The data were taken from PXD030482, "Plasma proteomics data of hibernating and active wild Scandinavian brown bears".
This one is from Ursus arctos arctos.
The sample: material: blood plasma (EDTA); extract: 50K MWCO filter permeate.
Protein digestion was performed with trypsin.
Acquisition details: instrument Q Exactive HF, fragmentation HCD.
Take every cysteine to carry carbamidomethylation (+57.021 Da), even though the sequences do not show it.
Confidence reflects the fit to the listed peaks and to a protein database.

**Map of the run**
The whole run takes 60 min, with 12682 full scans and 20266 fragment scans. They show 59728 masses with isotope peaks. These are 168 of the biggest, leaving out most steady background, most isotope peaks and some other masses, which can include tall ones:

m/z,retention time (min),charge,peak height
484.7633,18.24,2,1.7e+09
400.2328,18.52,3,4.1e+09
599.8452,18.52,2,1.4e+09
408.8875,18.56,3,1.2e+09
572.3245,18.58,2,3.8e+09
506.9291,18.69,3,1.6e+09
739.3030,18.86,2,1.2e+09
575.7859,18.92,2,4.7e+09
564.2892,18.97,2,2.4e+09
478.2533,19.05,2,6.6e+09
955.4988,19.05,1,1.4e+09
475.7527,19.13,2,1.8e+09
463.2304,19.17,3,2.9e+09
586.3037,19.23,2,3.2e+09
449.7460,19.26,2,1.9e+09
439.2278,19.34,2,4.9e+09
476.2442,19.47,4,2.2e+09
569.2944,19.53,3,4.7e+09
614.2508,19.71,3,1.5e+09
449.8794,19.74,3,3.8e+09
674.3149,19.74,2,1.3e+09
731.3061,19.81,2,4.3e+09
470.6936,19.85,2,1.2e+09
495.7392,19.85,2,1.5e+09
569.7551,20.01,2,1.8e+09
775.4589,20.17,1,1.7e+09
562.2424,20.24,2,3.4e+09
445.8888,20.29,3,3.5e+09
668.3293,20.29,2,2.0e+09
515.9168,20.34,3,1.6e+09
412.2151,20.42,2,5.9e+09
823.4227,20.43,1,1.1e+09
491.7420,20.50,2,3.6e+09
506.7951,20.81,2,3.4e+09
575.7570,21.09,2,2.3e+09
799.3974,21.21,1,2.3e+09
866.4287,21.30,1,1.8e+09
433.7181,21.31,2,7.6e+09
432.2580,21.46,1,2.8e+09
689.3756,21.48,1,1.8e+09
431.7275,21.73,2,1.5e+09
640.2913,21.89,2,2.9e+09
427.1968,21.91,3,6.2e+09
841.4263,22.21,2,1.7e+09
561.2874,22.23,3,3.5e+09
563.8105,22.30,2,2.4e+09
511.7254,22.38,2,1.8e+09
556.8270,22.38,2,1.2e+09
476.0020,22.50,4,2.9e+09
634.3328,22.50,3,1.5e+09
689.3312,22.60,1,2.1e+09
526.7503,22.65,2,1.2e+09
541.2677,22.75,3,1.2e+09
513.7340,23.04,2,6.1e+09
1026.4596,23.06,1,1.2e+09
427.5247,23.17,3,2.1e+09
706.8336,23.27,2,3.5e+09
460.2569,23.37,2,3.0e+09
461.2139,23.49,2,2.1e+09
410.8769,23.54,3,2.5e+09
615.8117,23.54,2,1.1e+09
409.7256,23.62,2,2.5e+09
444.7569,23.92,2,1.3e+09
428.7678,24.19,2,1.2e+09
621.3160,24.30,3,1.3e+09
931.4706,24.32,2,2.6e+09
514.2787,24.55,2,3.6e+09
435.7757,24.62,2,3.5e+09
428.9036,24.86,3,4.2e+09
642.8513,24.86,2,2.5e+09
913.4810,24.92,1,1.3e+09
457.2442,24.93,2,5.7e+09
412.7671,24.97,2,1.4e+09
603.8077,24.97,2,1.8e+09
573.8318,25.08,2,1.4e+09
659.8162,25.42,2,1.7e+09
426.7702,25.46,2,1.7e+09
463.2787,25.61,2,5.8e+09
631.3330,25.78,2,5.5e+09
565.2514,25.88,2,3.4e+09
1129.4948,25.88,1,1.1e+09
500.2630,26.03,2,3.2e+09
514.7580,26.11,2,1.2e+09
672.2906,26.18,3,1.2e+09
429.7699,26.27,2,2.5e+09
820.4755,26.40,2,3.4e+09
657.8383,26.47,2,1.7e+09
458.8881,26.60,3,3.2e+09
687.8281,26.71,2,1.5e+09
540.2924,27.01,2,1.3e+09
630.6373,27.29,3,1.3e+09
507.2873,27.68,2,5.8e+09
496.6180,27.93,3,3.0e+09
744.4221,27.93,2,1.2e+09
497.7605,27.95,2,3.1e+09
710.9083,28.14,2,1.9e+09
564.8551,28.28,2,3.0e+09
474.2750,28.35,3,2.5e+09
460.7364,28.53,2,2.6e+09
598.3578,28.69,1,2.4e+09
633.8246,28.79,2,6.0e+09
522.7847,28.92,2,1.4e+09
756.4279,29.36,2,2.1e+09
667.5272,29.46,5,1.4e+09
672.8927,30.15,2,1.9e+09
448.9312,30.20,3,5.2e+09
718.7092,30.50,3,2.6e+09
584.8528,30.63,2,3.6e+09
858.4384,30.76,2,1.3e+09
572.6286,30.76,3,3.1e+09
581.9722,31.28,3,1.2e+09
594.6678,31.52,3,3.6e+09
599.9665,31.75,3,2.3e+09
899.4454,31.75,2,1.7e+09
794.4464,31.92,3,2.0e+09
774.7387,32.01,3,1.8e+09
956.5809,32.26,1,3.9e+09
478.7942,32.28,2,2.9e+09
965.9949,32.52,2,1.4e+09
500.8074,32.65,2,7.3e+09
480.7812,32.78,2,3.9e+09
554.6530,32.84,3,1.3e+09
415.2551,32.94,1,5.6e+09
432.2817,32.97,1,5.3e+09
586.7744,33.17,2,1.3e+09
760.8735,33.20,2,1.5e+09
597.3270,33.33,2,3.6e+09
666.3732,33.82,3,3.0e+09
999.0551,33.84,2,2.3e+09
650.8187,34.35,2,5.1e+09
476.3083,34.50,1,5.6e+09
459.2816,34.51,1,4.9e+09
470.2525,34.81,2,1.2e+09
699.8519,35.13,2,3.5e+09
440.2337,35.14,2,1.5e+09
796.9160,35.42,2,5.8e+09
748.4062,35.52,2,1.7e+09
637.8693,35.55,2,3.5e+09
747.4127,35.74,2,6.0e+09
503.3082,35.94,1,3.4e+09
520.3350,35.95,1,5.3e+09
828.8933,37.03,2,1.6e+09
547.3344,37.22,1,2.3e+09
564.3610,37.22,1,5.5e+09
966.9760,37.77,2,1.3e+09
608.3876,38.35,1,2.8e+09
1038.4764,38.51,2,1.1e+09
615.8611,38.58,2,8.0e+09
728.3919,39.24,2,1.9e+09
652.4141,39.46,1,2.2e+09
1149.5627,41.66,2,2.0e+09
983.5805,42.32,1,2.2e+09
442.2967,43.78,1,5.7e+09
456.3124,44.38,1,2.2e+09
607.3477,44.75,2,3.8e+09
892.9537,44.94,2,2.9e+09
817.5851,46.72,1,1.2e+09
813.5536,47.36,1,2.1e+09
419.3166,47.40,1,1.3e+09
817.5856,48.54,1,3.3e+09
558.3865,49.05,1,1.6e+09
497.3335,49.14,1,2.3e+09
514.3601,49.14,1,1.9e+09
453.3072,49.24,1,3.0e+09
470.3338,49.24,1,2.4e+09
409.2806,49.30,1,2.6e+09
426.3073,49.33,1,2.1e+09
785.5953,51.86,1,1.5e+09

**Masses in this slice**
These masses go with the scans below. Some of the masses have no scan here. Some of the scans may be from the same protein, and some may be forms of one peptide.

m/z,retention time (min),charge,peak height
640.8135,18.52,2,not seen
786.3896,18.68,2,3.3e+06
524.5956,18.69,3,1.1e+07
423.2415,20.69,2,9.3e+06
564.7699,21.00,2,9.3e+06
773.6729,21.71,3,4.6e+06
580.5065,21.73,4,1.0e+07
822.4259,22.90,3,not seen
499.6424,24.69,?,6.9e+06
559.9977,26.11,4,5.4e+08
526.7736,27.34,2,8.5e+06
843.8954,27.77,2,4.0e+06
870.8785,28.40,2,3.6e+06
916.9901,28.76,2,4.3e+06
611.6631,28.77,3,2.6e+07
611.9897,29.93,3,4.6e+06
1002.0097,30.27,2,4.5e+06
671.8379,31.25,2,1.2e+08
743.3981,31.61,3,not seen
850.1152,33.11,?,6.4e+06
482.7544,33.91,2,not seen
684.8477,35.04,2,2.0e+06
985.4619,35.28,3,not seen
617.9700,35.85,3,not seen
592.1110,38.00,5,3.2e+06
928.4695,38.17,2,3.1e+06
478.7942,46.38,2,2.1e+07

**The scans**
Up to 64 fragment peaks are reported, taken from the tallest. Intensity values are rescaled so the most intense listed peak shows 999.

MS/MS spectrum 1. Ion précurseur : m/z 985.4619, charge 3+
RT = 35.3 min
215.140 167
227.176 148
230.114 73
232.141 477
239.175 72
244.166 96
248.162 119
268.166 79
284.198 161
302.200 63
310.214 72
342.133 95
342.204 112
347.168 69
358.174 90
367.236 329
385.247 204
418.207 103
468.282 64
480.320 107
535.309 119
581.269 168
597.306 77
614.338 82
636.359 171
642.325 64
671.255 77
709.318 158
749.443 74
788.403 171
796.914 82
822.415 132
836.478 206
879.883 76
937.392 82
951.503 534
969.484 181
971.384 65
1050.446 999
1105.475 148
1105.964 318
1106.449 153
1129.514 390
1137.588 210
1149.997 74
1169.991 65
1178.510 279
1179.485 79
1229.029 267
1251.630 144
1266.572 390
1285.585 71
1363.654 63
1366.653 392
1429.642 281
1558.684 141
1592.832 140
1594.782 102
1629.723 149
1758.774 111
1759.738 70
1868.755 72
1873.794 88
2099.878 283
Top hit: unidentified

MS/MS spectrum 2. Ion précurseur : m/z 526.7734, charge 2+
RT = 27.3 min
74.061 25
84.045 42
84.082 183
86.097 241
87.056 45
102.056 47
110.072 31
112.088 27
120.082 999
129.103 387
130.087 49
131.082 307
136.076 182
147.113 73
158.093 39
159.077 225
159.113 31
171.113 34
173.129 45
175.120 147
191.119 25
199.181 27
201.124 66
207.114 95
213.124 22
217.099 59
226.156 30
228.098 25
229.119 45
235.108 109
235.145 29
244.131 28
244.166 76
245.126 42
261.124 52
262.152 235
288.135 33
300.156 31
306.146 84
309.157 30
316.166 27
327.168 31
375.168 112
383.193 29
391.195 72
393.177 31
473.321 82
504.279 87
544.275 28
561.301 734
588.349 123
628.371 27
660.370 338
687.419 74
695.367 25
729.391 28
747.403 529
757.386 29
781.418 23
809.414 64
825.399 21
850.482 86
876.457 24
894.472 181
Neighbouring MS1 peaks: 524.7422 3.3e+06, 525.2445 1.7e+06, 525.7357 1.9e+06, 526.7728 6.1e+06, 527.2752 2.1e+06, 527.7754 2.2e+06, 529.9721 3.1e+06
Top hit: SAFSVGLESR
Reliability: 99%
Peak assignments:
m/z 175.120: y1+ +R
m/z 262.152: y2+ +S
m/z 391.195: y3+ +E
m/z 504.279: y4+ +L
m/z 561.301: y5+ +G
m/z 660.370: y6+ +V
m/z 747.403: y7+ +S
m/z 894.472: y8+ +F
m/z 159.077: b2+ +SA
m/z 306.146: b3+ +F
m/z 393.177: b4+ +S
m/z 158.093: y1-NH3+
m/z 245.126: y2-NH3+
m/z 544.275: y5-NH3+
m/z 729.391: y7-H2O+
m/z 876.457: y8-H2O+
m/z 288.135: b3-H2O+
m/z 375.168: b4-H2O+
m/z 131.082: a2+
m/z 171.113: int GL
m/z 207.114: int FS-CO
m/z 217.099: int FS-H2O
m/z 235.108: int FS
m/z 244.131: int SVG
m/z 300.156: int GLE
m/z 84.045: Imm-E-H2O
m/z 86.097: Imm-L/I
m/z 102.056: Imm-E
m/z 112.088: Imm-R-NH3
m/z 120.082: Imm-F

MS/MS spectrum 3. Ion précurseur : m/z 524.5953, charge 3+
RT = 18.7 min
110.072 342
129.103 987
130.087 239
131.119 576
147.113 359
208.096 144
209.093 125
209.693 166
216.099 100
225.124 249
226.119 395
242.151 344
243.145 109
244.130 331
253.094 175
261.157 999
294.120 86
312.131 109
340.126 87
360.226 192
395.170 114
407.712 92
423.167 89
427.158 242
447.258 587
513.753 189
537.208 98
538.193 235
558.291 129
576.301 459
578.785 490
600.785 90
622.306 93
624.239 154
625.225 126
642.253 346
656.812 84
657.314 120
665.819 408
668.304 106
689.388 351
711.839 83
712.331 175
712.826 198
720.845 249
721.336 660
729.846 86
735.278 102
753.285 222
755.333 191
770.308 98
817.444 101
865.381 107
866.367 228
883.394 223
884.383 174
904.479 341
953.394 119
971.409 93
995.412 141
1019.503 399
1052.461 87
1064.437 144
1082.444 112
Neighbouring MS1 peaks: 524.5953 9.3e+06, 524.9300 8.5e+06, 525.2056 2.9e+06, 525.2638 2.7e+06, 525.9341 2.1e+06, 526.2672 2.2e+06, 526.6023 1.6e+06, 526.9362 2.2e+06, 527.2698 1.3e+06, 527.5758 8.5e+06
Top hit: IQSSHDSQLESVNK
Reliability: 99%
Peak assignments:
m/z 147.113: y1+ +K
m/z 261.157: y2+ +N
m/z 360.226: y3+ +V
m/z 447.258: y4+ +S
m/z 576.301: y5+ +E
m/z 689.388: y6+ +L
m/z 817.444: y7+ +Q
m/z 904.479: y8+ +S
m/z 1019.503: y9+ +D
m/z 578.785: y10++ +H
m/z 622.306: y11++ +S
m/z 665.819: y12++ +S
m/z 729.846: y13++ +Q
m/z 242.151: b2+ +IQ
m/z 668.304: b6+
m/z 755.333: b7+ +S
m/z 883.394: b8+ +Q
m/z 129.103: y1-H2O+
m/z 130.087: y1-NH3+
m/z 243.145: y2-H2O+
m/z 244.130: y2-NH3+
m/z 558.291: y5-H2O+
m/z 656.812: y12-H2O++
m/z 720.845: y13-H2O++
m/z 721.336: y13-NH3++
m/z 225.124: b2-NH3+
m/z 865.381: b8-H2O+
m/z 866.367: b8-NH3+
m/z 216.099: int QS
m/z 253.094: int HD
m/z 294.120: int SSH-H2O
m/z 312.131: int SSH
m/z 340.126: int SHD
m/z 427.158: int SSHD
m/z 110.072: Imm-H
m/z 657.314: y12-H2O++ 13C

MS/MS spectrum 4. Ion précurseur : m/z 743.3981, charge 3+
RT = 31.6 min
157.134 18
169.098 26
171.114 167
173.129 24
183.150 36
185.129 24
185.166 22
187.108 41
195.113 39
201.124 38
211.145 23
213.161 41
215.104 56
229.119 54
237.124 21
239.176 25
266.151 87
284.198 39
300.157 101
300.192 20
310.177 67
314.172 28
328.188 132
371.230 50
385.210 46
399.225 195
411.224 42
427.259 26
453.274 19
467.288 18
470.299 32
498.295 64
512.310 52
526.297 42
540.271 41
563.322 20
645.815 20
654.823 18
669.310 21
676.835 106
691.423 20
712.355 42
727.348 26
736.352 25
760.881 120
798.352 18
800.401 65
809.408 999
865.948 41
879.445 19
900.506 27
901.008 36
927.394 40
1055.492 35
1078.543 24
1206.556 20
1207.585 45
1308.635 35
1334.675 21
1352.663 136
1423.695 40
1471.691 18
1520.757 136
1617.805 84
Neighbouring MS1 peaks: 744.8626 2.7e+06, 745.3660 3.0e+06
Top hit: VALDVLPPAPSLKEEEETYK
Reliability: 99%
Peak assignments:
m/z 310.177: y2+ +YK
m/z 411.224: y3+ +T
m/z 540.271: y4+ +E
m/z 669.310: y5+ +E
m/z 798.352: y6+ +E
m/z 927.394: y7+ +E
m/z 1055.492: y8+ +K
m/z 1352.663: y11+ +PSL
m/z 676.835: y11++
m/z 1423.695: y12+ +A
m/z 712.355: y12++
m/z 1520.757: y13+ +P
m/z 760.881: y13++
m/z 1617.805: y14+ +P
m/z 809.408: y14++
m/z 865.948: y15++ +L
m/z 171.114: b2+ +VA
m/z 284.198: b3+ +L
m/z 399.225: b4+ +D
m/z 498.295: b5+ +V
m/z 800.401: y14-H2O++
m/z 371.230: a4+
m/z 470.299: a5+
m/z 157.134: int AL-CO
m/z 169.098: int PA
m/z 173.129: int SL-CO
m/z 183.150: int LP-CO
m/z 185.129: int AL
m/z 185.166: int VL-CO
m/z 187.108: int DV-CO
m/z 195.113: int PP
m/z 201.124: int SL
m/z 211.145: int LP
m/z 213.161: int VL
m/z 215.104: int DV
m/z 229.119: int LD
m/z 266.151: int PPA
m/z 300.157: int ALD
m/z 328.188: int LDV
m/z 563.322: int PPAPSL

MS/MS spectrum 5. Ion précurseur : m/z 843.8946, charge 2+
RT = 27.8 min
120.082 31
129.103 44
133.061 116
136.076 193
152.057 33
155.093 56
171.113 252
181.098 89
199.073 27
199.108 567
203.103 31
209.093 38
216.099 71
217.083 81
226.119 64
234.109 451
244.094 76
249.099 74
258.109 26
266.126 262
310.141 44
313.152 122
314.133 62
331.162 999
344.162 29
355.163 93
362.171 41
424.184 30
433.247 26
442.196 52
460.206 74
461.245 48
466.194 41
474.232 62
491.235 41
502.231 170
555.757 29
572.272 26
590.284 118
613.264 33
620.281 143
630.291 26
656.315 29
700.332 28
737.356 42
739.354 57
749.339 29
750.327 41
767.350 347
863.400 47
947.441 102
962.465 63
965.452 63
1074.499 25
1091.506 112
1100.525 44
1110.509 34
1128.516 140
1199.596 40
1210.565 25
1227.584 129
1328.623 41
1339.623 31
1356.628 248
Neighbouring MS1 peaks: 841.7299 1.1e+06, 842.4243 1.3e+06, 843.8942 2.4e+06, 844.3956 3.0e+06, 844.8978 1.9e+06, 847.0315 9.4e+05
Top hit: HQPQEFPTYVEPTN
Reliability: 99%
Peak assignments:
m/z 133.061: y1+ +N
m/z 234.109: y2+ +T
m/z 331.162: y3+ +P
m/z 460.206: y4+ +E
m/z 266.126: b2+ +HQ
m/z 491.235: b4+ +PQ
m/z 620.281: b5+ +E
m/z 767.350: b6+ +F
m/z 965.452: b8+ +PT
m/z 1128.516: b9+ +Y
m/z 1227.584: b10+ +V
m/z 1356.628: b11+ +E
m/z 216.099: y2-H2O+
m/z 217.083: y2-NH3+
m/z 313.152: y3-H2O+
m/z 314.133: y3-NH3+
m/z 442.196: y4-H2O+
m/z 249.099: b2-NH3+
m/z 749.339: b6-H2O+
m/z 750.327: b6-NH3+
m/z 947.441: b8-H2O+
m/z 1110.509: b9-H2O+
m/z 555.757: b9-H2O++
m/z 1210.565: b10-NH3+
m/z 739.354: a6+
m/z 1100.525: a9+
m/z 1199.596: a10+
m/z 1328.623: a11+
m/z 171.113: int PT-CO
m/z 181.098: int PT-H2O
m/z 199.108: int PT
m/z 226.119: int QP
m/z 258.109: int QE
m/z 344.162: int PTY-H2O
m/z 355.163: int PQE
m/z 362.171: int PTY
m/z 461.245: int PTYV
m/z 502.231: int PQEF
m/z 590.284: int PTYVE
m/z 700.332: int PQEFPT
m/z 120.082: Imm-F
m/z 136.076: Imm-Y

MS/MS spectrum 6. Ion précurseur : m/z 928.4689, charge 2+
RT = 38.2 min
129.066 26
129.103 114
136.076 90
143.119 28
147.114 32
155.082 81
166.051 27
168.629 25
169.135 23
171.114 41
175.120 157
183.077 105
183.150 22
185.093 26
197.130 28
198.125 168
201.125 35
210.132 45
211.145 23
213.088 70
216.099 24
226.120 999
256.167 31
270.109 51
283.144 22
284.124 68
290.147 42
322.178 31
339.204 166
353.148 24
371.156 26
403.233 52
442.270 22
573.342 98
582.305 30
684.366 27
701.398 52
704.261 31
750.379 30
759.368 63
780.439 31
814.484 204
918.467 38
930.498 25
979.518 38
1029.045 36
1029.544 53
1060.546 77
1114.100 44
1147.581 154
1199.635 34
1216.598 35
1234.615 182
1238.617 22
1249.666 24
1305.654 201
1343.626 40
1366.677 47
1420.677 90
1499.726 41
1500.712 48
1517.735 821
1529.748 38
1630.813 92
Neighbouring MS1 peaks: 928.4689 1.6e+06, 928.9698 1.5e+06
Top hit: [Delta:H(2)C(2)]-AQLPDASSMDLQGLIDR
Reliability: 85%
Not ruled out: another sequence or form [15%]
Peak assignments:
m/z 175.120: y1+ +R
m/z 290.147: y2+ +D
m/z 403.233: y3+ +I
m/z 573.342: y5+ +GL
m/z 701.398: y6+ +Q
m/z 814.484: y7+ +L
m/z 1060.546: y9+ +MD
m/z 1147.581: y10+ +S
m/z 1234.615: y11+ +S
m/z 1305.654: y12+ +A
m/z 1420.677: y13+ +D
m/z 1517.735: y14+ +P
m/z 759.368: y14++
m/z 1630.813: y15+ +L
m/z 226.120: b2+ +[Delta:H(2)C(2)]-AQ
m/z 339.204: b3+ +L
m/z 684.366: y6-NH3+
m/z 1216.598: y11-H2O+
m/z 1499.726: y14-H2O+
m/z 1500.712: y14-NH3+
m/z 322.178: b3-NH3+
m/z 198.125: a2+
m/z 143.119: int GL-CO
m/z 171.114: int GL
m/z 183.150: int LP-CO
m/z 185.093: int PD-CO
m/z 211.145: int LP
m/z 213.088: int PD
m/z 284.124: int PDA
m/z 371.156: int PDAS

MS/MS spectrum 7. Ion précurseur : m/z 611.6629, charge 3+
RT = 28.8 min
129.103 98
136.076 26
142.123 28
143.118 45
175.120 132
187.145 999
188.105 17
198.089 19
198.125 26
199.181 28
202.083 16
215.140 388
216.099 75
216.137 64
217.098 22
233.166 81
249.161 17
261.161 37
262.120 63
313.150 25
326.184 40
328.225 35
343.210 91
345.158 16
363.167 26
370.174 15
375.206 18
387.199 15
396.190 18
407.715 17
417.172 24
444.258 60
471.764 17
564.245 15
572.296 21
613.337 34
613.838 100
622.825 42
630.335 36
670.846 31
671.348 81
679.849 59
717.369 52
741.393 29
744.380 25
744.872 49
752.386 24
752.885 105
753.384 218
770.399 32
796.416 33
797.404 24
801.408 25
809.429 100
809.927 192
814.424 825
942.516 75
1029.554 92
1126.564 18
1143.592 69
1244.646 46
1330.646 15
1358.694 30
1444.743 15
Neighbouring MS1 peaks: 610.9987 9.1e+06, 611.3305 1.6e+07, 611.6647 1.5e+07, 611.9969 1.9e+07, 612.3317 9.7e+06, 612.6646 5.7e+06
Top hit: TLIFNTNSKPSWTPAR
Reliability: 99%
Peak assignments:
m/z 175.120: y1+ +R
m/z 343.210: y3+ +PA
m/z 444.258: y4+ +T
m/z 630.335: y5+ +W
m/z 717.369: y6+ +S
m/z 814.424: y7+ +P
m/z 407.715: y7++
m/z 942.516: y8+ +K
m/z 471.764: y8++
m/z 1029.554: y9+ +S
m/z 1143.592: y10+ +N
m/z 572.296: y10++
m/z 1244.646: y11+ +T
m/z 622.825: y11++
m/z 1358.694: y12+ +N
m/z 679.849: y12++
m/z 753.384: y13++ +F
m/z 809.927: y14++ +I
m/z 215.140: b2+ +TL
m/z 328.225: b3+ +I
m/z 326.184: y3-NH3+
m/z 796.416: y7-H2O+
m/z 797.404: y7-NH3+
m/z 1126.564: y10-NH3+
m/z 670.846: y12-H2O++
m/z 744.380: y13-H2O++
m/z 744.872: y13-NH3++
m/z 801.408: y14-NH3++
m/z 187.145: a2+
m/z 188.105: int NT-CO
m/z 198.089: int NT-H2O
m/z 198.125: int SK-H2O
m/z 202.083: int NS
m/z 216.099: int NT
m/z 216.137: int SK
m/z 233.166: int IF-CO
m/z 261.161: int IF
m/z 262.120: int FN
m/z 345.158: int FNT-H2O
m/z 363.167: int FNT
m/z 375.206: int IFN
m/z 417.172: int NTNS

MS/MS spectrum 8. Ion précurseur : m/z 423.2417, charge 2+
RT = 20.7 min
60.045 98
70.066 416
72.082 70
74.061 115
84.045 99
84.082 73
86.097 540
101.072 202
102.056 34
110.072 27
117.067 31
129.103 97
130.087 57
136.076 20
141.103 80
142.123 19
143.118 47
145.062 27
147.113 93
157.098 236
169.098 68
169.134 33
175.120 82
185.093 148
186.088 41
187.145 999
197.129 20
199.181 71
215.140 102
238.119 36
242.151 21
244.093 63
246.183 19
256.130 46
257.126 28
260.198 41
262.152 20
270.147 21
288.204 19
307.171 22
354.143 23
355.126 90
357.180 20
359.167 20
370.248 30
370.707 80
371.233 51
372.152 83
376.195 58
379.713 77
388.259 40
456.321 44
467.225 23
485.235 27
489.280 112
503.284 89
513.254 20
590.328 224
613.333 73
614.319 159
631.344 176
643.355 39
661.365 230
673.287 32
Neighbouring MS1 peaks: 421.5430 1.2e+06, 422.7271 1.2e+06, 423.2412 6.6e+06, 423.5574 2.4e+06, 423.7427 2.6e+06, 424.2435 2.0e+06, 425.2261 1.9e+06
Top hit: TLQDQLK
Reliability: 90%
Peak assignments:
m/z 147.113: y1+ +K
m/z 260.198: y2+ +L
m/z 388.259: y3+ +Q
m/z 503.284: y4+ +D
m/z 631.344: y5+ +Q
m/z 215.140: b2+ +TL
m/z 129.103: y1-H2O+
m/z 130.087: y1-NH3+
m/z 370.248: y3-H2O+
m/z 371.233: y3-NH3+
m/z 613.333: y5-H2O+
m/z 614.319: y5-NH3+
m/z 307.171: y5-H2O++
m/z 197.129: b2-H2O+
m/z 74.061: a1+
m/z 187.145: a2+
m/z 242.151: int LQ
m/z 244.093: int QD
m/z 357.180: int LQD
m/z 372.152: int QDQ
m/z 485.235: int LQDQ
m/z 84.045: Imm-Q-NH3
m/z 84.082: Imm-K-NH3
m/z 86.097: Imm-L/I
m/z 101.072: Imm-Q

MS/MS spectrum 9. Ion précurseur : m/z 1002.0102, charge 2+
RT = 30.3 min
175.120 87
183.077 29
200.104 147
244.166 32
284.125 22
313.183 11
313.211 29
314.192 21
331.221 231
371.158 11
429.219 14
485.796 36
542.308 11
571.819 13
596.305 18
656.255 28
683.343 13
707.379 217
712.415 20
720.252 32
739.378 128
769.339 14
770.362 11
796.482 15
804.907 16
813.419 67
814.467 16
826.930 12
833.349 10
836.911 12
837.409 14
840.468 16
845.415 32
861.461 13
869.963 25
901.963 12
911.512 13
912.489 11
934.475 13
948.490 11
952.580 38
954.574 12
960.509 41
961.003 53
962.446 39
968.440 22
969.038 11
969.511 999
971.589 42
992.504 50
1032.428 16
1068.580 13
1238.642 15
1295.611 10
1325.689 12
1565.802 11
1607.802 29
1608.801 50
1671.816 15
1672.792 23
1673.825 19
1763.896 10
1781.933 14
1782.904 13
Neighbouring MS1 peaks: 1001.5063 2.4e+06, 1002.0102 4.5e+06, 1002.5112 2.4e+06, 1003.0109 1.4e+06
Top hit: AQLPDASSM[Oxidation]DLQGLIDRR selected as M+1
Reliability: 99%
Peak assignments:
m/z 175.120: y1+ +R
m/z 331.221: y2+ +R
m/z 739.378: y13++
m/z 845.415: y15++ +PD
m/z 901.963: y16++ +L
m/z 200.104: b2+ +AQ
m/z 313.183: b3+ +L
m/z 596.305: b6+ +PDA
m/z 683.343: b7+ +S
m/z 770.362: b8+ +S
m/z 1032.428: b10+ +M[Oxidation]D
m/z 1671.816: b16+
m/z 313.211: y2-H2O+
m/z 314.192: y2-NH3+
m/z 429.219: y3-NH3+
m/z 542.308: y4-NH3+
m/z 712.415: y6-NH3+
m/z 840.468: y7-NH3+
m/z 952.580: y8-H2O+
m/z 1068.580: y9-NH3+
m/z 707.379: y13-CH4SO++
m/z 1672.792: y15-NH3+
m/z 813.419: y15-CH4SO++
m/z 836.911: y15-NH3++
m/z 869.963: y16-CH4SO++
m/z 183.077: b2-NH3+
m/z 968.440: b10-CH4SO+
m/z 1607.802: b16-CH4SO+
m/z 1763.896: b17-CH4SO+
m/z 969.511: p-CH4SO++
m/z 992.504: p-H2O++
m/z 284.125: int PDA
m/z 371.158: int PDAS
m/z 837.409: y15-NH3++ 13C
m/z 1608.801: b16-CH4SO+ 13C

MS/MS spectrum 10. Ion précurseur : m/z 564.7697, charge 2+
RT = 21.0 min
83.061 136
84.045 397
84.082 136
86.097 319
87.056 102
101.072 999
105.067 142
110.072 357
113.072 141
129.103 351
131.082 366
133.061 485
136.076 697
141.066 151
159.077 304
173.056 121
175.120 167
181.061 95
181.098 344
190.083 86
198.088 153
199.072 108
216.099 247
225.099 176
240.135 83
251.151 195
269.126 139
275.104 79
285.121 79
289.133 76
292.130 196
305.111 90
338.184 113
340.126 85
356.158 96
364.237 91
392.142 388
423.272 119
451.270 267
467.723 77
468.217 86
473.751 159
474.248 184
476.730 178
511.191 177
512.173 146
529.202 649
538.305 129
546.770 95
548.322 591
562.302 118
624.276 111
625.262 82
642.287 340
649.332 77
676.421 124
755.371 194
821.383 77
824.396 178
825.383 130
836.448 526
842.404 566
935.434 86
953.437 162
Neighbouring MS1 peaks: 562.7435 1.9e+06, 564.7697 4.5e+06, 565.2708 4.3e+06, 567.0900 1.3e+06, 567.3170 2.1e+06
Top hit: ASQSLLHSDGN
Reliability: 99%
Peak assignments:
m/z 133.061: y1+ +N
m/z 190.083: y2+ +G
m/z 305.111: y3+ +D
m/z 392.142: y4+ +S
m/z 529.202: y5+ +H
m/z 642.287: y6+ +L
m/z 755.371: y7+ +L
m/z 842.404: y8+ +S
m/z 159.077: b2+ +AS
m/z 173.056: y2-NH3+
m/z 511.191: y5-H2O+
m/z 512.173: y5-NH3+
m/z 624.276: y6-H2O+
m/z 625.262: y6-NH3+
m/z 824.396: y8-H2O+
m/z 825.383: y8-NH3+
m/z 953.437: y9-NH3+
m/z 476.730: y9-H2O++
m/z 141.066: b2-H2O+
m/z 269.126: b3-H2O+
m/z 356.158: b4-H2O+
m/z 131.082: a2+
m/z 198.088: int SQ-H2O
m/z 216.099: int SQ
m/z 225.099: int HS
m/z 251.151: int LH
m/z 338.184: int LHS
m/z 340.126: int HSD
m/z 364.237: int LLH
m/z 451.270: int SLLH
m/z 84.045: Imm-Q-NH3
m/z 86.097: Imm-L/I
m/z 87.056: Imm-N
m/z 101.072: Imm-Q
m/z 110.072: Imm-H

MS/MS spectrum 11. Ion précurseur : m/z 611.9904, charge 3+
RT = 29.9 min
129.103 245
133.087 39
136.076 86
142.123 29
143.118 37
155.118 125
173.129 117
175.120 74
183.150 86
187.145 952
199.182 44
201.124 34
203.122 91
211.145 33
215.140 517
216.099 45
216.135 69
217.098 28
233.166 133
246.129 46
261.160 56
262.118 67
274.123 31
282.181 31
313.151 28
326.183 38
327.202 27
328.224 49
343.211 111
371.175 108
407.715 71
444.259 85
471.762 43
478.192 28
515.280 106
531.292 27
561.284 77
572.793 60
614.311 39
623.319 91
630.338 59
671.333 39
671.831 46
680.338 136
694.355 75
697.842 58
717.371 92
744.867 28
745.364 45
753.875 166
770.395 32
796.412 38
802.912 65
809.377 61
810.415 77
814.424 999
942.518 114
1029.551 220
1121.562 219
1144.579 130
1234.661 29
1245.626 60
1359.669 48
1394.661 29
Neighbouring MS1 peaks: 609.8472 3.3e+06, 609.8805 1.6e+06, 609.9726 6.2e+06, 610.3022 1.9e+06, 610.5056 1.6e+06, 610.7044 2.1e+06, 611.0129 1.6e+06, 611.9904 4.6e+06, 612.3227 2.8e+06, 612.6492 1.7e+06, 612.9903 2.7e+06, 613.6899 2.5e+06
Compared with scan 7, the neutral mass is about 0.98 Da heavier. Recurring here: scan 7's y4+, y5+, y6+, y7+, y7++, y8+, y8++ and y9+. Moved by the same mass, divided by the ion's charge: that scan's y10+ to 1144.579, y10++ to 572.793, y11+ to 1245.626, y11++ to 623.319, y12+ to 1359.669.
Top hit: TLIFNTN[Deamidated]SKPSWTPAR
Reliability: 99%
Peak assignments:
m/z 175.120: y1+ +R
m/z 343.211: y3+ +PA
m/z 444.259: y4+ +T
m/z 630.338: y5+ +W
m/z 717.371: y6+ +S
m/z 814.424: y7+ +P
m/z 407.715: y7++
m/z 942.518: y8+ +K
m/z 471.762: y8++
m/z 1029.551: y9+ +S
m/z 515.280: y9++
m/z 1144.579: y10+ +N[Deamidated]
m/z 572.793: y10++
m/z 1245.626: y11+ +T
m/z 623.319: y11++
m/z 1359.669: y12+ +N
m/z 680.338: y12++
m/z 753.875: y13++ +F
m/z 810.415: y14++ +I
m/z 215.140: b2+ +TL
m/z 328.224: b3+ +I
m/z 326.183: y3-NH3+
m/z 796.412: y7-H2O+
m/z 614.311: y11-H2O++
m/z 671.333: y12-H2O++
m/z 671.831: y12-NH3++
m/z 744.867: y13-H2O++
m/z 745.364: y13-NH3++
m/z 187.145: a2+
m/z 216.099: int NT
m/z 216.135: int SK
m/z 233.166: int IF-CO
m/z 261.160: int IF
m/z 262.118: int FN
m/z 371.175: int PSW
m/z 478.192: int FNTN[Deamidated]

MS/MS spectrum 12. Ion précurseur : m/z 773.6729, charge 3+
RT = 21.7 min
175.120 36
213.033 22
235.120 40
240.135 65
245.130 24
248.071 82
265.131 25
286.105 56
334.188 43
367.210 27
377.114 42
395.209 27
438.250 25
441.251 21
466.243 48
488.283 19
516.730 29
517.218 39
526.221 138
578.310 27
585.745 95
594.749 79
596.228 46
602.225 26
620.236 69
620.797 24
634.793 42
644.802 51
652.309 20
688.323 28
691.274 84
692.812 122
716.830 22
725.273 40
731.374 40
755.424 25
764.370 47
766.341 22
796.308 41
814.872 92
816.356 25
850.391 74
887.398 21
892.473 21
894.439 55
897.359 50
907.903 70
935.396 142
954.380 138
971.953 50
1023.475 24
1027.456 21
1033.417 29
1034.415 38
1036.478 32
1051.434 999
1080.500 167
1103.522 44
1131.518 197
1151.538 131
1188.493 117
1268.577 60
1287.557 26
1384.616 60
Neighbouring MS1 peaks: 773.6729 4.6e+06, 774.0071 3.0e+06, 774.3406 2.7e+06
Top hit: SCEKDAPFPVHPGTAECCTR
Reliability: 99%
Peak assignments:
m/z 175.120: y1+ +R
m/z 596.228: y4+ +CCT
m/z 725.273: y5+ +E
m/z 796.308: y6+ +A
m/z 897.359: y7+ +T
m/z 954.380: y8+ +G
m/z 1051.434: y9+ +P
m/z 526.221: y9++
m/z 1188.493: y10+ +H
m/z 594.749: y10++
m/z 1287.557: y11+ +V
m/z 1384.616: y12+ +P
m/z 692.812: y12++
m/z 766.341: y13++ +F
m/z 814.872: y14++ +P
m/z 850.391: y15++ +A
m/z 907.903: y16++ +D
m/z 971.953: y17++ +K
m/z 1036.478: y18++ +E
m/z 248.071: b2+ +SC
m/z 377.114: b3+ +E
m/z 620.236: b5+ +KD
m/z 691.274: b6+ +A
m/z 935.396: b8+ +PF
m/z 516.730: b9++ +P
m/z 1131.518: b10+ +V
m/z 1268.577: b11+ +H
m/z 634.793: b11++
m/z 1033.417: y9-H2O+
m/z 1034.415: y9-NH3+
m/z 517.218: y9-H2O++
m/z 585.745: y10-H2O++
m/z 602.225: b5-H2O+
m/z 1103.522: a10+
m/z 235.120: int HP
m/z 245.130: int PF
m/z 334.188: int PVH
m/z 441.251: int PFPV
m/z 578.310: int PFPVH

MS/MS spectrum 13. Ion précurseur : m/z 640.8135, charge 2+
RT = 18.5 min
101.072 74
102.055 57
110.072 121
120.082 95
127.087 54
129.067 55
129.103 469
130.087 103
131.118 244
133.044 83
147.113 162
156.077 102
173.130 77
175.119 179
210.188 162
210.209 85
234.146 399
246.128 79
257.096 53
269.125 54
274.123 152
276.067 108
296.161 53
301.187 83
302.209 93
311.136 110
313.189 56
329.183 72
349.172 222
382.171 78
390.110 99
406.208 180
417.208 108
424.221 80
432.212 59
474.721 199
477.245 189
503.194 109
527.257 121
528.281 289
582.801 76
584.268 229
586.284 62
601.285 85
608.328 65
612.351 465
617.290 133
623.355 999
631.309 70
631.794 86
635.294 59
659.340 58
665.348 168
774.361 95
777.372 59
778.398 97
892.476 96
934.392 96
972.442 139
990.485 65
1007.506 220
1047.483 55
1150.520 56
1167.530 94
Top hit: ICDNLSTKN[Deamidated]SK
Reliability: 65%
Not ruled out: LCDNLSTKN[Deamidated]SK [35%]
Peak assignments, assuming the first:
m/z 147.113: y1+ +K
m/z 234.146: y2+ +S
m/z 349.172: y3+ +N[Deamidated]
m/z 665.348: y6+ +STK
m/z 892.476: y8+ +NL
m/z 1007.506: y9+ +D
m/z 1167.530: y10+ +C
m/z 584.268: y10++
m/z 274.123: b2+ +IC
m/z 503.194: b4+ +DN
m/z 1047.483: b9+
m/z 129.103: y1-H2O+
m/z 130.087: y1-NH3+
m/z 990.485: y9-NH3+
m/z 246.128: a2+
m/z 390.110: int CDN
m/z 432.212: int STKN[Deamidated]
m/z 133.044: Imm-C(cam)

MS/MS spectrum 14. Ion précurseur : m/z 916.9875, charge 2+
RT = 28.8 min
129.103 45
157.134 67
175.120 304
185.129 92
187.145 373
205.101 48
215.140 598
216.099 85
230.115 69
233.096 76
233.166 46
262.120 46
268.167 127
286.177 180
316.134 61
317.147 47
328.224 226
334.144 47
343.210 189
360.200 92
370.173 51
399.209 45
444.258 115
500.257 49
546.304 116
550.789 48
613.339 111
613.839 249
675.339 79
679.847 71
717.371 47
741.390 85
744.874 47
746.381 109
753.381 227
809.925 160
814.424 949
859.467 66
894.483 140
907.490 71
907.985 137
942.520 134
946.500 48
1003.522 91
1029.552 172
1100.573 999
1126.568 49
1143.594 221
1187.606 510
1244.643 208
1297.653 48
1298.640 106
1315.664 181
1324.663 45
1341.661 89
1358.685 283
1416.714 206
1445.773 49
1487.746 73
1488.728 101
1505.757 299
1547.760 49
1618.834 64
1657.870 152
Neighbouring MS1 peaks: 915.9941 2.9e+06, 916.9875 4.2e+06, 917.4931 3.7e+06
The same neutral mass as scan 7, in a different charge state and at about the same time. Recurring here: scan 7's y8+, y9+, y10+, y11+, y12+, y12++, y13++ and y14++.
Top hit: TLIFNTNSKPSWTPAR
Reliability: 99%
Peak assignments:
m/z 175.120: y1+ +R
m/z 343.210: y3+ +PA
m/z 444.258: y4+ +T
m/z 717.371: y6+ +SW
m/z 814.424: y7+ +P
m/z 942.520: y8+ +K
m/z 1029.552: y9+ +S
m/z 1143.594: y10+ +N
m/z 1244.643: y11+ +T
m/z 1358.685: y12+ +N
m/z 679.847: y12++
m/z 1505.757: y13+ +F
m/z 753.381: y13++
m/z 1618.834: y14+ +I
m/z 809.925: y14++
m/z 215.140: b2+ +TL
m/z 328.224: b3+ +I
m/z 1126.568: y10-NH3+
m/z 1341.661: y12-NH3+
m/z 1487.746: y13-H2O+
m/z 1488.728: y13-NH3+
m/z 744.874: y13-NH3++
m/z 187.145: a2+
m/z 907.985: p-H2O++
m/z 216.099: int NT
m/z 262.120: int FN

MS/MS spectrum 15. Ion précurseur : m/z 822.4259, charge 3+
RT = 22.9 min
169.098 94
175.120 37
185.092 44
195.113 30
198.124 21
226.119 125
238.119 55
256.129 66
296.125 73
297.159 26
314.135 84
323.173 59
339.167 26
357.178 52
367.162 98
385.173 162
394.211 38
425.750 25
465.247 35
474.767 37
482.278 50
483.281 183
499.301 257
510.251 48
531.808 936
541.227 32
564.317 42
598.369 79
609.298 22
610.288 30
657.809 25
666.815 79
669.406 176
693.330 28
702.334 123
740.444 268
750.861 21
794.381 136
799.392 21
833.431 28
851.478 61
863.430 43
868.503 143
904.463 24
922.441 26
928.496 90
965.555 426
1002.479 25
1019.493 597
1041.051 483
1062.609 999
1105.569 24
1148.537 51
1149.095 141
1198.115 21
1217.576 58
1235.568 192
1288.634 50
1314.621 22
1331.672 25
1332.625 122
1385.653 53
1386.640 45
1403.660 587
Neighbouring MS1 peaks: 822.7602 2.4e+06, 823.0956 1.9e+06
Top hit: APSEPQPRPQEADPPQAAVPQVR
Reliability: 99%
Peak assignments:
m/z 175.120: y1+ +R
m/z 499.301: y4+ +PQV
m/z 598.369: y5+ +V
m/z 669.406: y6+ +A
m/z 740.444: y7+ +A
m/z 868.503: y8+ +Q
m/z 965.555: y9+ +P
m/z 483.281: y9++
m/z 1062.609: y10+ +P
m/z 531.808: y10++
m/z 928.496: y17++
m/z 1041.051: y19++ +PQ
m/z 1105.569: y20++ +E
m/z 1149.095: y21++ +S
m/z 169.098: b2+ +AP
m/z 256.129: b3+ +S
m/z 385.173: b4+ +E
m/z 610.288: b6+ +PQ
m/z 609.298: b11++
m/z 1288.634: b12+ +A
m/z 1403.660: b13+ +D
m/z 702.334: b13++
m/z 750.861: b14++ +P
m/z 799.392: b15++ +P
m/z 482.278: y4-NH3+
m/z 851.478: y8-NH3+
m/z 474.767: y9-NH3++
m/z 238.119: b3-H2O+
m/z 367.162: b4-H2O+
m/z 1385.653: b13-H2O+
m/z 1386.640: b13-NH3+
m/z 693.330: b13-H2O++
m/z 357.178: a4+
m/z 185.092: int PS
m/z 195.113: int PP
m/z 198.124: int PQ-CO
m/z 226.119: int PQ
m/z 296.125: int PSE-H2O
m/z 297.159: int PQA
m/z 314.135: int PSE
m/z 323.173: int PQP
m/z 394.211: int PPQA
m/z 465.247: int PPQAA
m/z 541.227: int PQEAD
m/z 564.317: int PPQAAV

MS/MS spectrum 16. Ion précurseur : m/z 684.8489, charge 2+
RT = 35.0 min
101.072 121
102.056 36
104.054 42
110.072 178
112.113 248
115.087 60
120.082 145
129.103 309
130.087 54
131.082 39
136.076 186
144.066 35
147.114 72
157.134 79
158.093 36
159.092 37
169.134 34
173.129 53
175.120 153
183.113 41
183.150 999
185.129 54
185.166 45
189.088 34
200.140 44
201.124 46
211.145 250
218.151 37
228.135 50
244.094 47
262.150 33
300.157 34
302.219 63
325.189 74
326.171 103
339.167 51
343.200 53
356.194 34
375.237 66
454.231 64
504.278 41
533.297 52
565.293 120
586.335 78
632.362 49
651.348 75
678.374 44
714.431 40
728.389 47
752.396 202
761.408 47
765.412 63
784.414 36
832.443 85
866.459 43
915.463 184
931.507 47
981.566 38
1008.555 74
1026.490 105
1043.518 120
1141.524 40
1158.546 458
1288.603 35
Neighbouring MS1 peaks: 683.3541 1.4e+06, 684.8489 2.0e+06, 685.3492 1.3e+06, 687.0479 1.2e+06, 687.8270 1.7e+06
Top hit: [Delta:H(2)C(2)]-AIDQYTFELSR
Reliability: 70%
Not ruled out: another sequence or form [30%]
Peak assignments:
m/z 175.120: y1+ +R
m/z 262.150: y2+ +S
m/z 375.237: y3+ +L
m/z 504.278: y4+ +E
m/z 651.348: y5+ +F
m/z 752.396: y6+ +T
m/z 915.463: y7+ +Y
m/z 1043.518: y8+ +Q
m/z 1158.546: y9+ +D
m/z 211.145: b2+ +[Delta:H(2)C(2)]-AI
m/z 326.171: b3+ +D
m/z 454.231: b4+ +Q
m/z 158.093: y1-NH3+
m/z 1026.490: y8-NH3+
m/z 1141.524: y9-NH3+
m/z 183.150: a2+
m/z 173.129: int LS-CO
m/z 183.113: int LS-H2O
m/z 201.124: int LS
m/z 244.094: int DQ
m/z 101.072: Imm-Q
m/z 102.056: Imm-E
m/z 120.082: Imm-F
m/z 136.076: Imm-Y

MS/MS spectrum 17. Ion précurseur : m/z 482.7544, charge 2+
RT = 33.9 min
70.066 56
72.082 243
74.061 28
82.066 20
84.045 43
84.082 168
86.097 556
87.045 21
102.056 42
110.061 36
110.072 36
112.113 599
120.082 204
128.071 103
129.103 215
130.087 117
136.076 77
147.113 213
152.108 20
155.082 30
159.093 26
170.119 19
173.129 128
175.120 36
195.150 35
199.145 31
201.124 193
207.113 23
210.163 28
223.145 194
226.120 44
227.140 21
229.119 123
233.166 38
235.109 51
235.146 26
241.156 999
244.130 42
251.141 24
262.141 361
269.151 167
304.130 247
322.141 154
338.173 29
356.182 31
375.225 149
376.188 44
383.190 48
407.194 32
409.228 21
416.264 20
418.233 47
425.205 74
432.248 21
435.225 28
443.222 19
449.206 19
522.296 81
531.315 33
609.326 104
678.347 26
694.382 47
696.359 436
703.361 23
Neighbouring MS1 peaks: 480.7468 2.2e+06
Top hit: [Delta:H(2)C(2)]-ELSSFIDK
Reliability: 75%
Not ruled out: another sequence or form [25%]
Peak assignments:
m/z 147.113: y1+ +K
m/z 262.141: y2+ +D
m/z 375.225: y3+ +I
m/z 522.296: y4+ +F
m/z 609.326: y5+ +S
m/z 696.359: y6+ +S
m/z 269.151: b2+ +[Delta:H(2)C(2)]-EL
m/z 356.182: b3+ +S
m/z 129.103: y1-H2O+
m/z 130.087: y1-NH3+
m/z 244.130: y2-H2O+
m/z 678.347: y6-H2O+
m/z 251.141: b2-H2O+
m/z 338.173: b3-H2O+
m/z 425.205: b4-H2O+
m/z 128.071: a1+
m/z 241.156: a2+
m/z 173.129: int LS-CO
m/z 201.124: int LS
m/z 207.113: int SF-CO
m/z 229.119: int ID
m/z 235.109: int SF
m/z 304.130: int SSF-H2O
m/z 322.141: int SSF
m/z 376.188: int FID
m/z 435.225: int LSSF
m/z 84.045: Imm-E-H2O
m/z 84.082: Imm-K-NH3
m/z 86.097: Imm-L/I
m/z 102.056: Imm-E
m/z 120.082: Imm-F

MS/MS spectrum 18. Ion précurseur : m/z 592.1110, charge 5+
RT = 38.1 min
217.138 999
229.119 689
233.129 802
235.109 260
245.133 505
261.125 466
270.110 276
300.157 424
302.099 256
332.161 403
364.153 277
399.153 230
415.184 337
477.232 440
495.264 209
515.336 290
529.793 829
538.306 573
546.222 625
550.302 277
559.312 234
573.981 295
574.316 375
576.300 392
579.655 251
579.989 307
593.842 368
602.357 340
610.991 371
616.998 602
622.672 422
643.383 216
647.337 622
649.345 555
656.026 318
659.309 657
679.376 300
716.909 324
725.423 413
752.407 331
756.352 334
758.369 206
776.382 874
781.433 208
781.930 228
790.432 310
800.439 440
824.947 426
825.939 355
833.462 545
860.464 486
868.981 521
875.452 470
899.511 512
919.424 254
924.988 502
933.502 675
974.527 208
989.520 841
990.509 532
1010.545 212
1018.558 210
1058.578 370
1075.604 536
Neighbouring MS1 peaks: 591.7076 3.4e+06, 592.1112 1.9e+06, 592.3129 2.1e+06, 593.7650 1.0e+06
Top hit: none found

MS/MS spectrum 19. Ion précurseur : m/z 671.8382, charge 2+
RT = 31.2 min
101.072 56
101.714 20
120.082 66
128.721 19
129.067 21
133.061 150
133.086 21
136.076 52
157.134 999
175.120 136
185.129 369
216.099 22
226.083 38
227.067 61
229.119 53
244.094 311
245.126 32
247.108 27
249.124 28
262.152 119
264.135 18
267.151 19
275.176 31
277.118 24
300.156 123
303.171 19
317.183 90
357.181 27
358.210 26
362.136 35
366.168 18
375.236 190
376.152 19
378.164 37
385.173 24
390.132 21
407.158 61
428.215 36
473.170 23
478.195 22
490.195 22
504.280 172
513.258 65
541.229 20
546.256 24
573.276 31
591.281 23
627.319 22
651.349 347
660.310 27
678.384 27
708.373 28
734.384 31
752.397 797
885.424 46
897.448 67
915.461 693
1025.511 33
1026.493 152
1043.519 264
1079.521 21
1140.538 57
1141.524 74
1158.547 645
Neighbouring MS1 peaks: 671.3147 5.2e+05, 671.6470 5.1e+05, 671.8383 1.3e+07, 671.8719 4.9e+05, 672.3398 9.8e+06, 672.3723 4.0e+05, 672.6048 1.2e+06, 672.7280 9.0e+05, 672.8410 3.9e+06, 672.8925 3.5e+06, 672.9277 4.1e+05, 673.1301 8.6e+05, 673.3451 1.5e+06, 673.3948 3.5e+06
Top hit: AIDQYTFELSR
Reliability: 99%
Peak assignments:
m/z 175.120: y1+ +R
m/z 262.152: y2+ +S
m/z 375.236: y3+ +L
m/z 504.280: y4+ +E
m/z 651.349: y5+ +F
m/z 752.397: y6+ +T
m/z 915.461: y7+ +Y
m/z 1043.519: y8+ +Q
m/z 1158.547: y9+ +D
m/z 185.129: b2+ +AI
m/z 300.156: b3+ +D
m/z 428.215: b4+ +Q
m/z 591.281: b5+ +Y
m/z 245.126: y2-NH3+
m/z 358.210: y3-NH3+
m/z 734.384: y6-H2O+
m/z 897.448: y7-H2O+
m/z 1025.511: y8-H2O+
m/z 1026.493: y8-NH3+
m/z 513.258: y8-H2O++
m/z 1140.538: y9-H2O+
m/z 1141.524: y9-NH3+
m/z 627.319: y10-H2O++
m/z 157.134: a2+
m/z 216.099: int DQ-CO
m/z 229.119: int ID
m/z 244.094: int DQ
m/z 249.124: int TF
m/z 277.118: int FE
m/z 357.181: int IDQ
m/z 407.158: int DQY
m/z 541.229: int YTFE
m/z 101.072: Imm-Q
m/z 120.082: Imm-F
m/z 136.076: Imm-Y

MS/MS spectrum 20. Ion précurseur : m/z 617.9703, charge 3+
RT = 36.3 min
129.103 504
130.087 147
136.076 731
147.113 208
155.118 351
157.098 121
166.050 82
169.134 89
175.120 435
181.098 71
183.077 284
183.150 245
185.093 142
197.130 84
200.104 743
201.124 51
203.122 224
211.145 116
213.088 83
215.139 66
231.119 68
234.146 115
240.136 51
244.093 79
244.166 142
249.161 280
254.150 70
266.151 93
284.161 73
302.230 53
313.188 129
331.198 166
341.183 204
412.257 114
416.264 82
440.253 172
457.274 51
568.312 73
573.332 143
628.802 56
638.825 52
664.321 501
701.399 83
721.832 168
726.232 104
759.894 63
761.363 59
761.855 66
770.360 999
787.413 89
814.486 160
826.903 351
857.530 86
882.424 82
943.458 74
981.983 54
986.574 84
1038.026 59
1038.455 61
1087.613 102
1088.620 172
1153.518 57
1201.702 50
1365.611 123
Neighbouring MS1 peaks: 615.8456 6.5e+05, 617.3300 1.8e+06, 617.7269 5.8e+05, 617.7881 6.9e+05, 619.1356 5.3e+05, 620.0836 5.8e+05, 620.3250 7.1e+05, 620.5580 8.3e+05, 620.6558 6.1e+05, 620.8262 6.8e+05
Relative to scan 6, this peptide measures about 4.03 Da lighter. Recurring here: scan 6's y1+, y5+, y6+ and y7+.
Top hit: AQLPDASSMDLQGLIDR plus a sodium ion in place of a proton (+21.982 Da), site not determined
Reliability: 90%
Peak assignments:
m/z 175.120: y1+ +R
m/z 573.332: y5+
m/z 701.399: y6+ +Q
m/z 814.486: y7+ +L
m/z 628.802: y11++
m/z 664.321: y12++ +A
m/z 721.832: y13++ +D
m/z 826.903: y15++ +LP
m/z 200.104: b2+ +AQ
m/z 313.188: b3+ +L
m/z 761.363: y14-H2O++
m/z 761.855: y14-NH3++
m/z 882.424: y16-NH3++
m/z 183.077: b2-NH3+
m/z 412.257: int LQGL

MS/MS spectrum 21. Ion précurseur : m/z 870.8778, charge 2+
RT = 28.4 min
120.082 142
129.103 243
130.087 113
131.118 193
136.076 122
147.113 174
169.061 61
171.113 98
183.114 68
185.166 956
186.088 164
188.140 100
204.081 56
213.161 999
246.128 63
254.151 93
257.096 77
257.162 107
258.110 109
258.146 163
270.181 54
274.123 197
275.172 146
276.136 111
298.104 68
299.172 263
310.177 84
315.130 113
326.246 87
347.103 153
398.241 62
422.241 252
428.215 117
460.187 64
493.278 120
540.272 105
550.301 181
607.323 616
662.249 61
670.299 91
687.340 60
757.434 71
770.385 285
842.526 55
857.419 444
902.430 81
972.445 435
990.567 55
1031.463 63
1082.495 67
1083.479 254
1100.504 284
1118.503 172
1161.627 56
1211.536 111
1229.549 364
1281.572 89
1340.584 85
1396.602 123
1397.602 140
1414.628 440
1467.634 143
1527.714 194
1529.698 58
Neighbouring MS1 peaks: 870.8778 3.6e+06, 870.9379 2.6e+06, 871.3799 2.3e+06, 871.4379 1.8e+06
Top hit: LCADYSENTFTEYK
Reliability: 99%
Peak assignments:
m/z 147.113: y1+ +K
m/z 310.177: y2+ +Y
m/z 540.272: y4+ +TE
m/z 687.340: y5+ +F
m/z 902.430: y7+ +NT
m/z 1031.463: y8+ +E
m/z 1118.503: y9+ +S
m/z 1281.572: y10+ +Y
m/z 1396.602: y11+ +D
m/z 1467.634: y12+ +A
m/z 274.123: b2+ +LC
m/z 460.187: b4+ +AD
m/z 129.103: y1-H2O+
m/z 130.087: y1-NH3+
m/z 770.385: y6-H2O+
m/z 1100.504: y9-H2O+
m/z 246.128: a2+
m/z 347.103: int CAD
m/z 120.082: Imm-F
m/z 136.076: Imm-Y
m/z 1397.602: y11+ 13C
Probable second peptide in the scan: IVLGQEQDSYGGAFQK (2+, m/z 870.44): b2+ 213.161, y2+ 275.172, b3+ 326.246, y3+ 422.241, y4+ 493.278, y5+ 550.301, y6+ 607.323, y8+ 857.419, y9+ 972.445, y11+ 1229.549, y13+ 1414.628, y14+ 1527.714

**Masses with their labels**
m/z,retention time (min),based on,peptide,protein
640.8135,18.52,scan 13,ICDNLSTKN[Deamidated]SK (I or L uncertain),Vitamin D-binding protein (A0A452TH18)
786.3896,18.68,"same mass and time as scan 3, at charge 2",IQSSHDSQLESVNK,GOLM1
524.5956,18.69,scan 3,IQSSHDSQLESVNK,GOLM1
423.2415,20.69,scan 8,TLQDQLK,GOLM1
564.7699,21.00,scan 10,ASQSLLHSDGN,Ig-like domain-containing protein (A0A452R8G6)
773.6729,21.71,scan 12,SCEKDAPFPVHPGTAECCTR,Vitamin D-binding protein (A0A452TH18)
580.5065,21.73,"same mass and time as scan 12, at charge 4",SCEKDAPFPVHPGTAECCTR,Vitamin D-binding protein (A0A452TH18)
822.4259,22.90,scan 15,APSEPQPRPQEADPPQAAVPQVR,GOLM1
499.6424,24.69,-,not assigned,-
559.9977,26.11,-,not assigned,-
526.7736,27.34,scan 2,SAFSVGLESR,Adiponectin (B5U1S1)
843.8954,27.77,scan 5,HQPQEFPTYVEPTN,Vitamin D-binding protein (A0A452TH18)
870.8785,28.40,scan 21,LCADYSENTFTEYK,Vitamin D-binding protein (A0A452TH18)
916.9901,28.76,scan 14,TLIFNTNSKPSWTPAR,Ig-like domain-containing protein (A0A452R730)
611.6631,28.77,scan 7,TLIFNTNSKPSWTPAR,Ig-like domain-containing protein (A0A452R730)
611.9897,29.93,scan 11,TLIFNTN[Deamidated]SKPSWTPAR,Ig-like domain-containing protein (A0A452R730)
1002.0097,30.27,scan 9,AQLPDASSM[Oxidation]DLQGLIDRR selected as M+1,Vitamin D-binding protein (A0A452TH18)
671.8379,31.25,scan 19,AIDQYTFELSR,Vitamin D-binding protein (A0A452TH18)
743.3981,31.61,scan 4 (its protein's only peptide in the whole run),VALDVLPPAPSLKEEEETYK,TREML1 (rests on one peptide)
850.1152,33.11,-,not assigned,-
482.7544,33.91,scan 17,[Delta:H(2)C(2)]-ELSSFIDK (uncertain),"Vitamin D-binding protein (A0A452TH18), if the peptide is right"
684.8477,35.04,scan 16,[Delta:H(2)C(2)]-AIDQYTFELSR (uncertain),"Vitamin D-binding protein (A0A452TH18), if the peptide is right"
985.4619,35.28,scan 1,not assigned,-
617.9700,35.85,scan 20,"AQLPDASSMDLQGLIDR, carrying a sodium ion in place of a proton (+21.982 Da) at an undetermined site",Vitamin D-binding protein (A0A452TH18)
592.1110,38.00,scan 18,not assigned,-
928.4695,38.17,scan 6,[Delta:H(2)C(2)]-AQLPDASSMDLQGLIDR,Vitamin D-binding protein (A0A452TH18)
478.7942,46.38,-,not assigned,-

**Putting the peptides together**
- Scans 3, 8 and 15: 3 peptides of Golgi membrane protein 1 isoform X1 (GOLM1, A0A8M1F238, Ursus maritimus). These scans cover residues 84-97, 119-125 and 202-224 of its 399 residues.
- Scans 5, 6, 9, 12, 13, 19, 20 and 21: 7 peptides of Vitamin D-binding protein (GC, A0A452TH18, Ursus maritimus). These scans cover residues 182-201, 215-228, 372-382, 429-439, 493-506 and 515-532 of its 561 residues. Scans 16 and 17 may belong here too.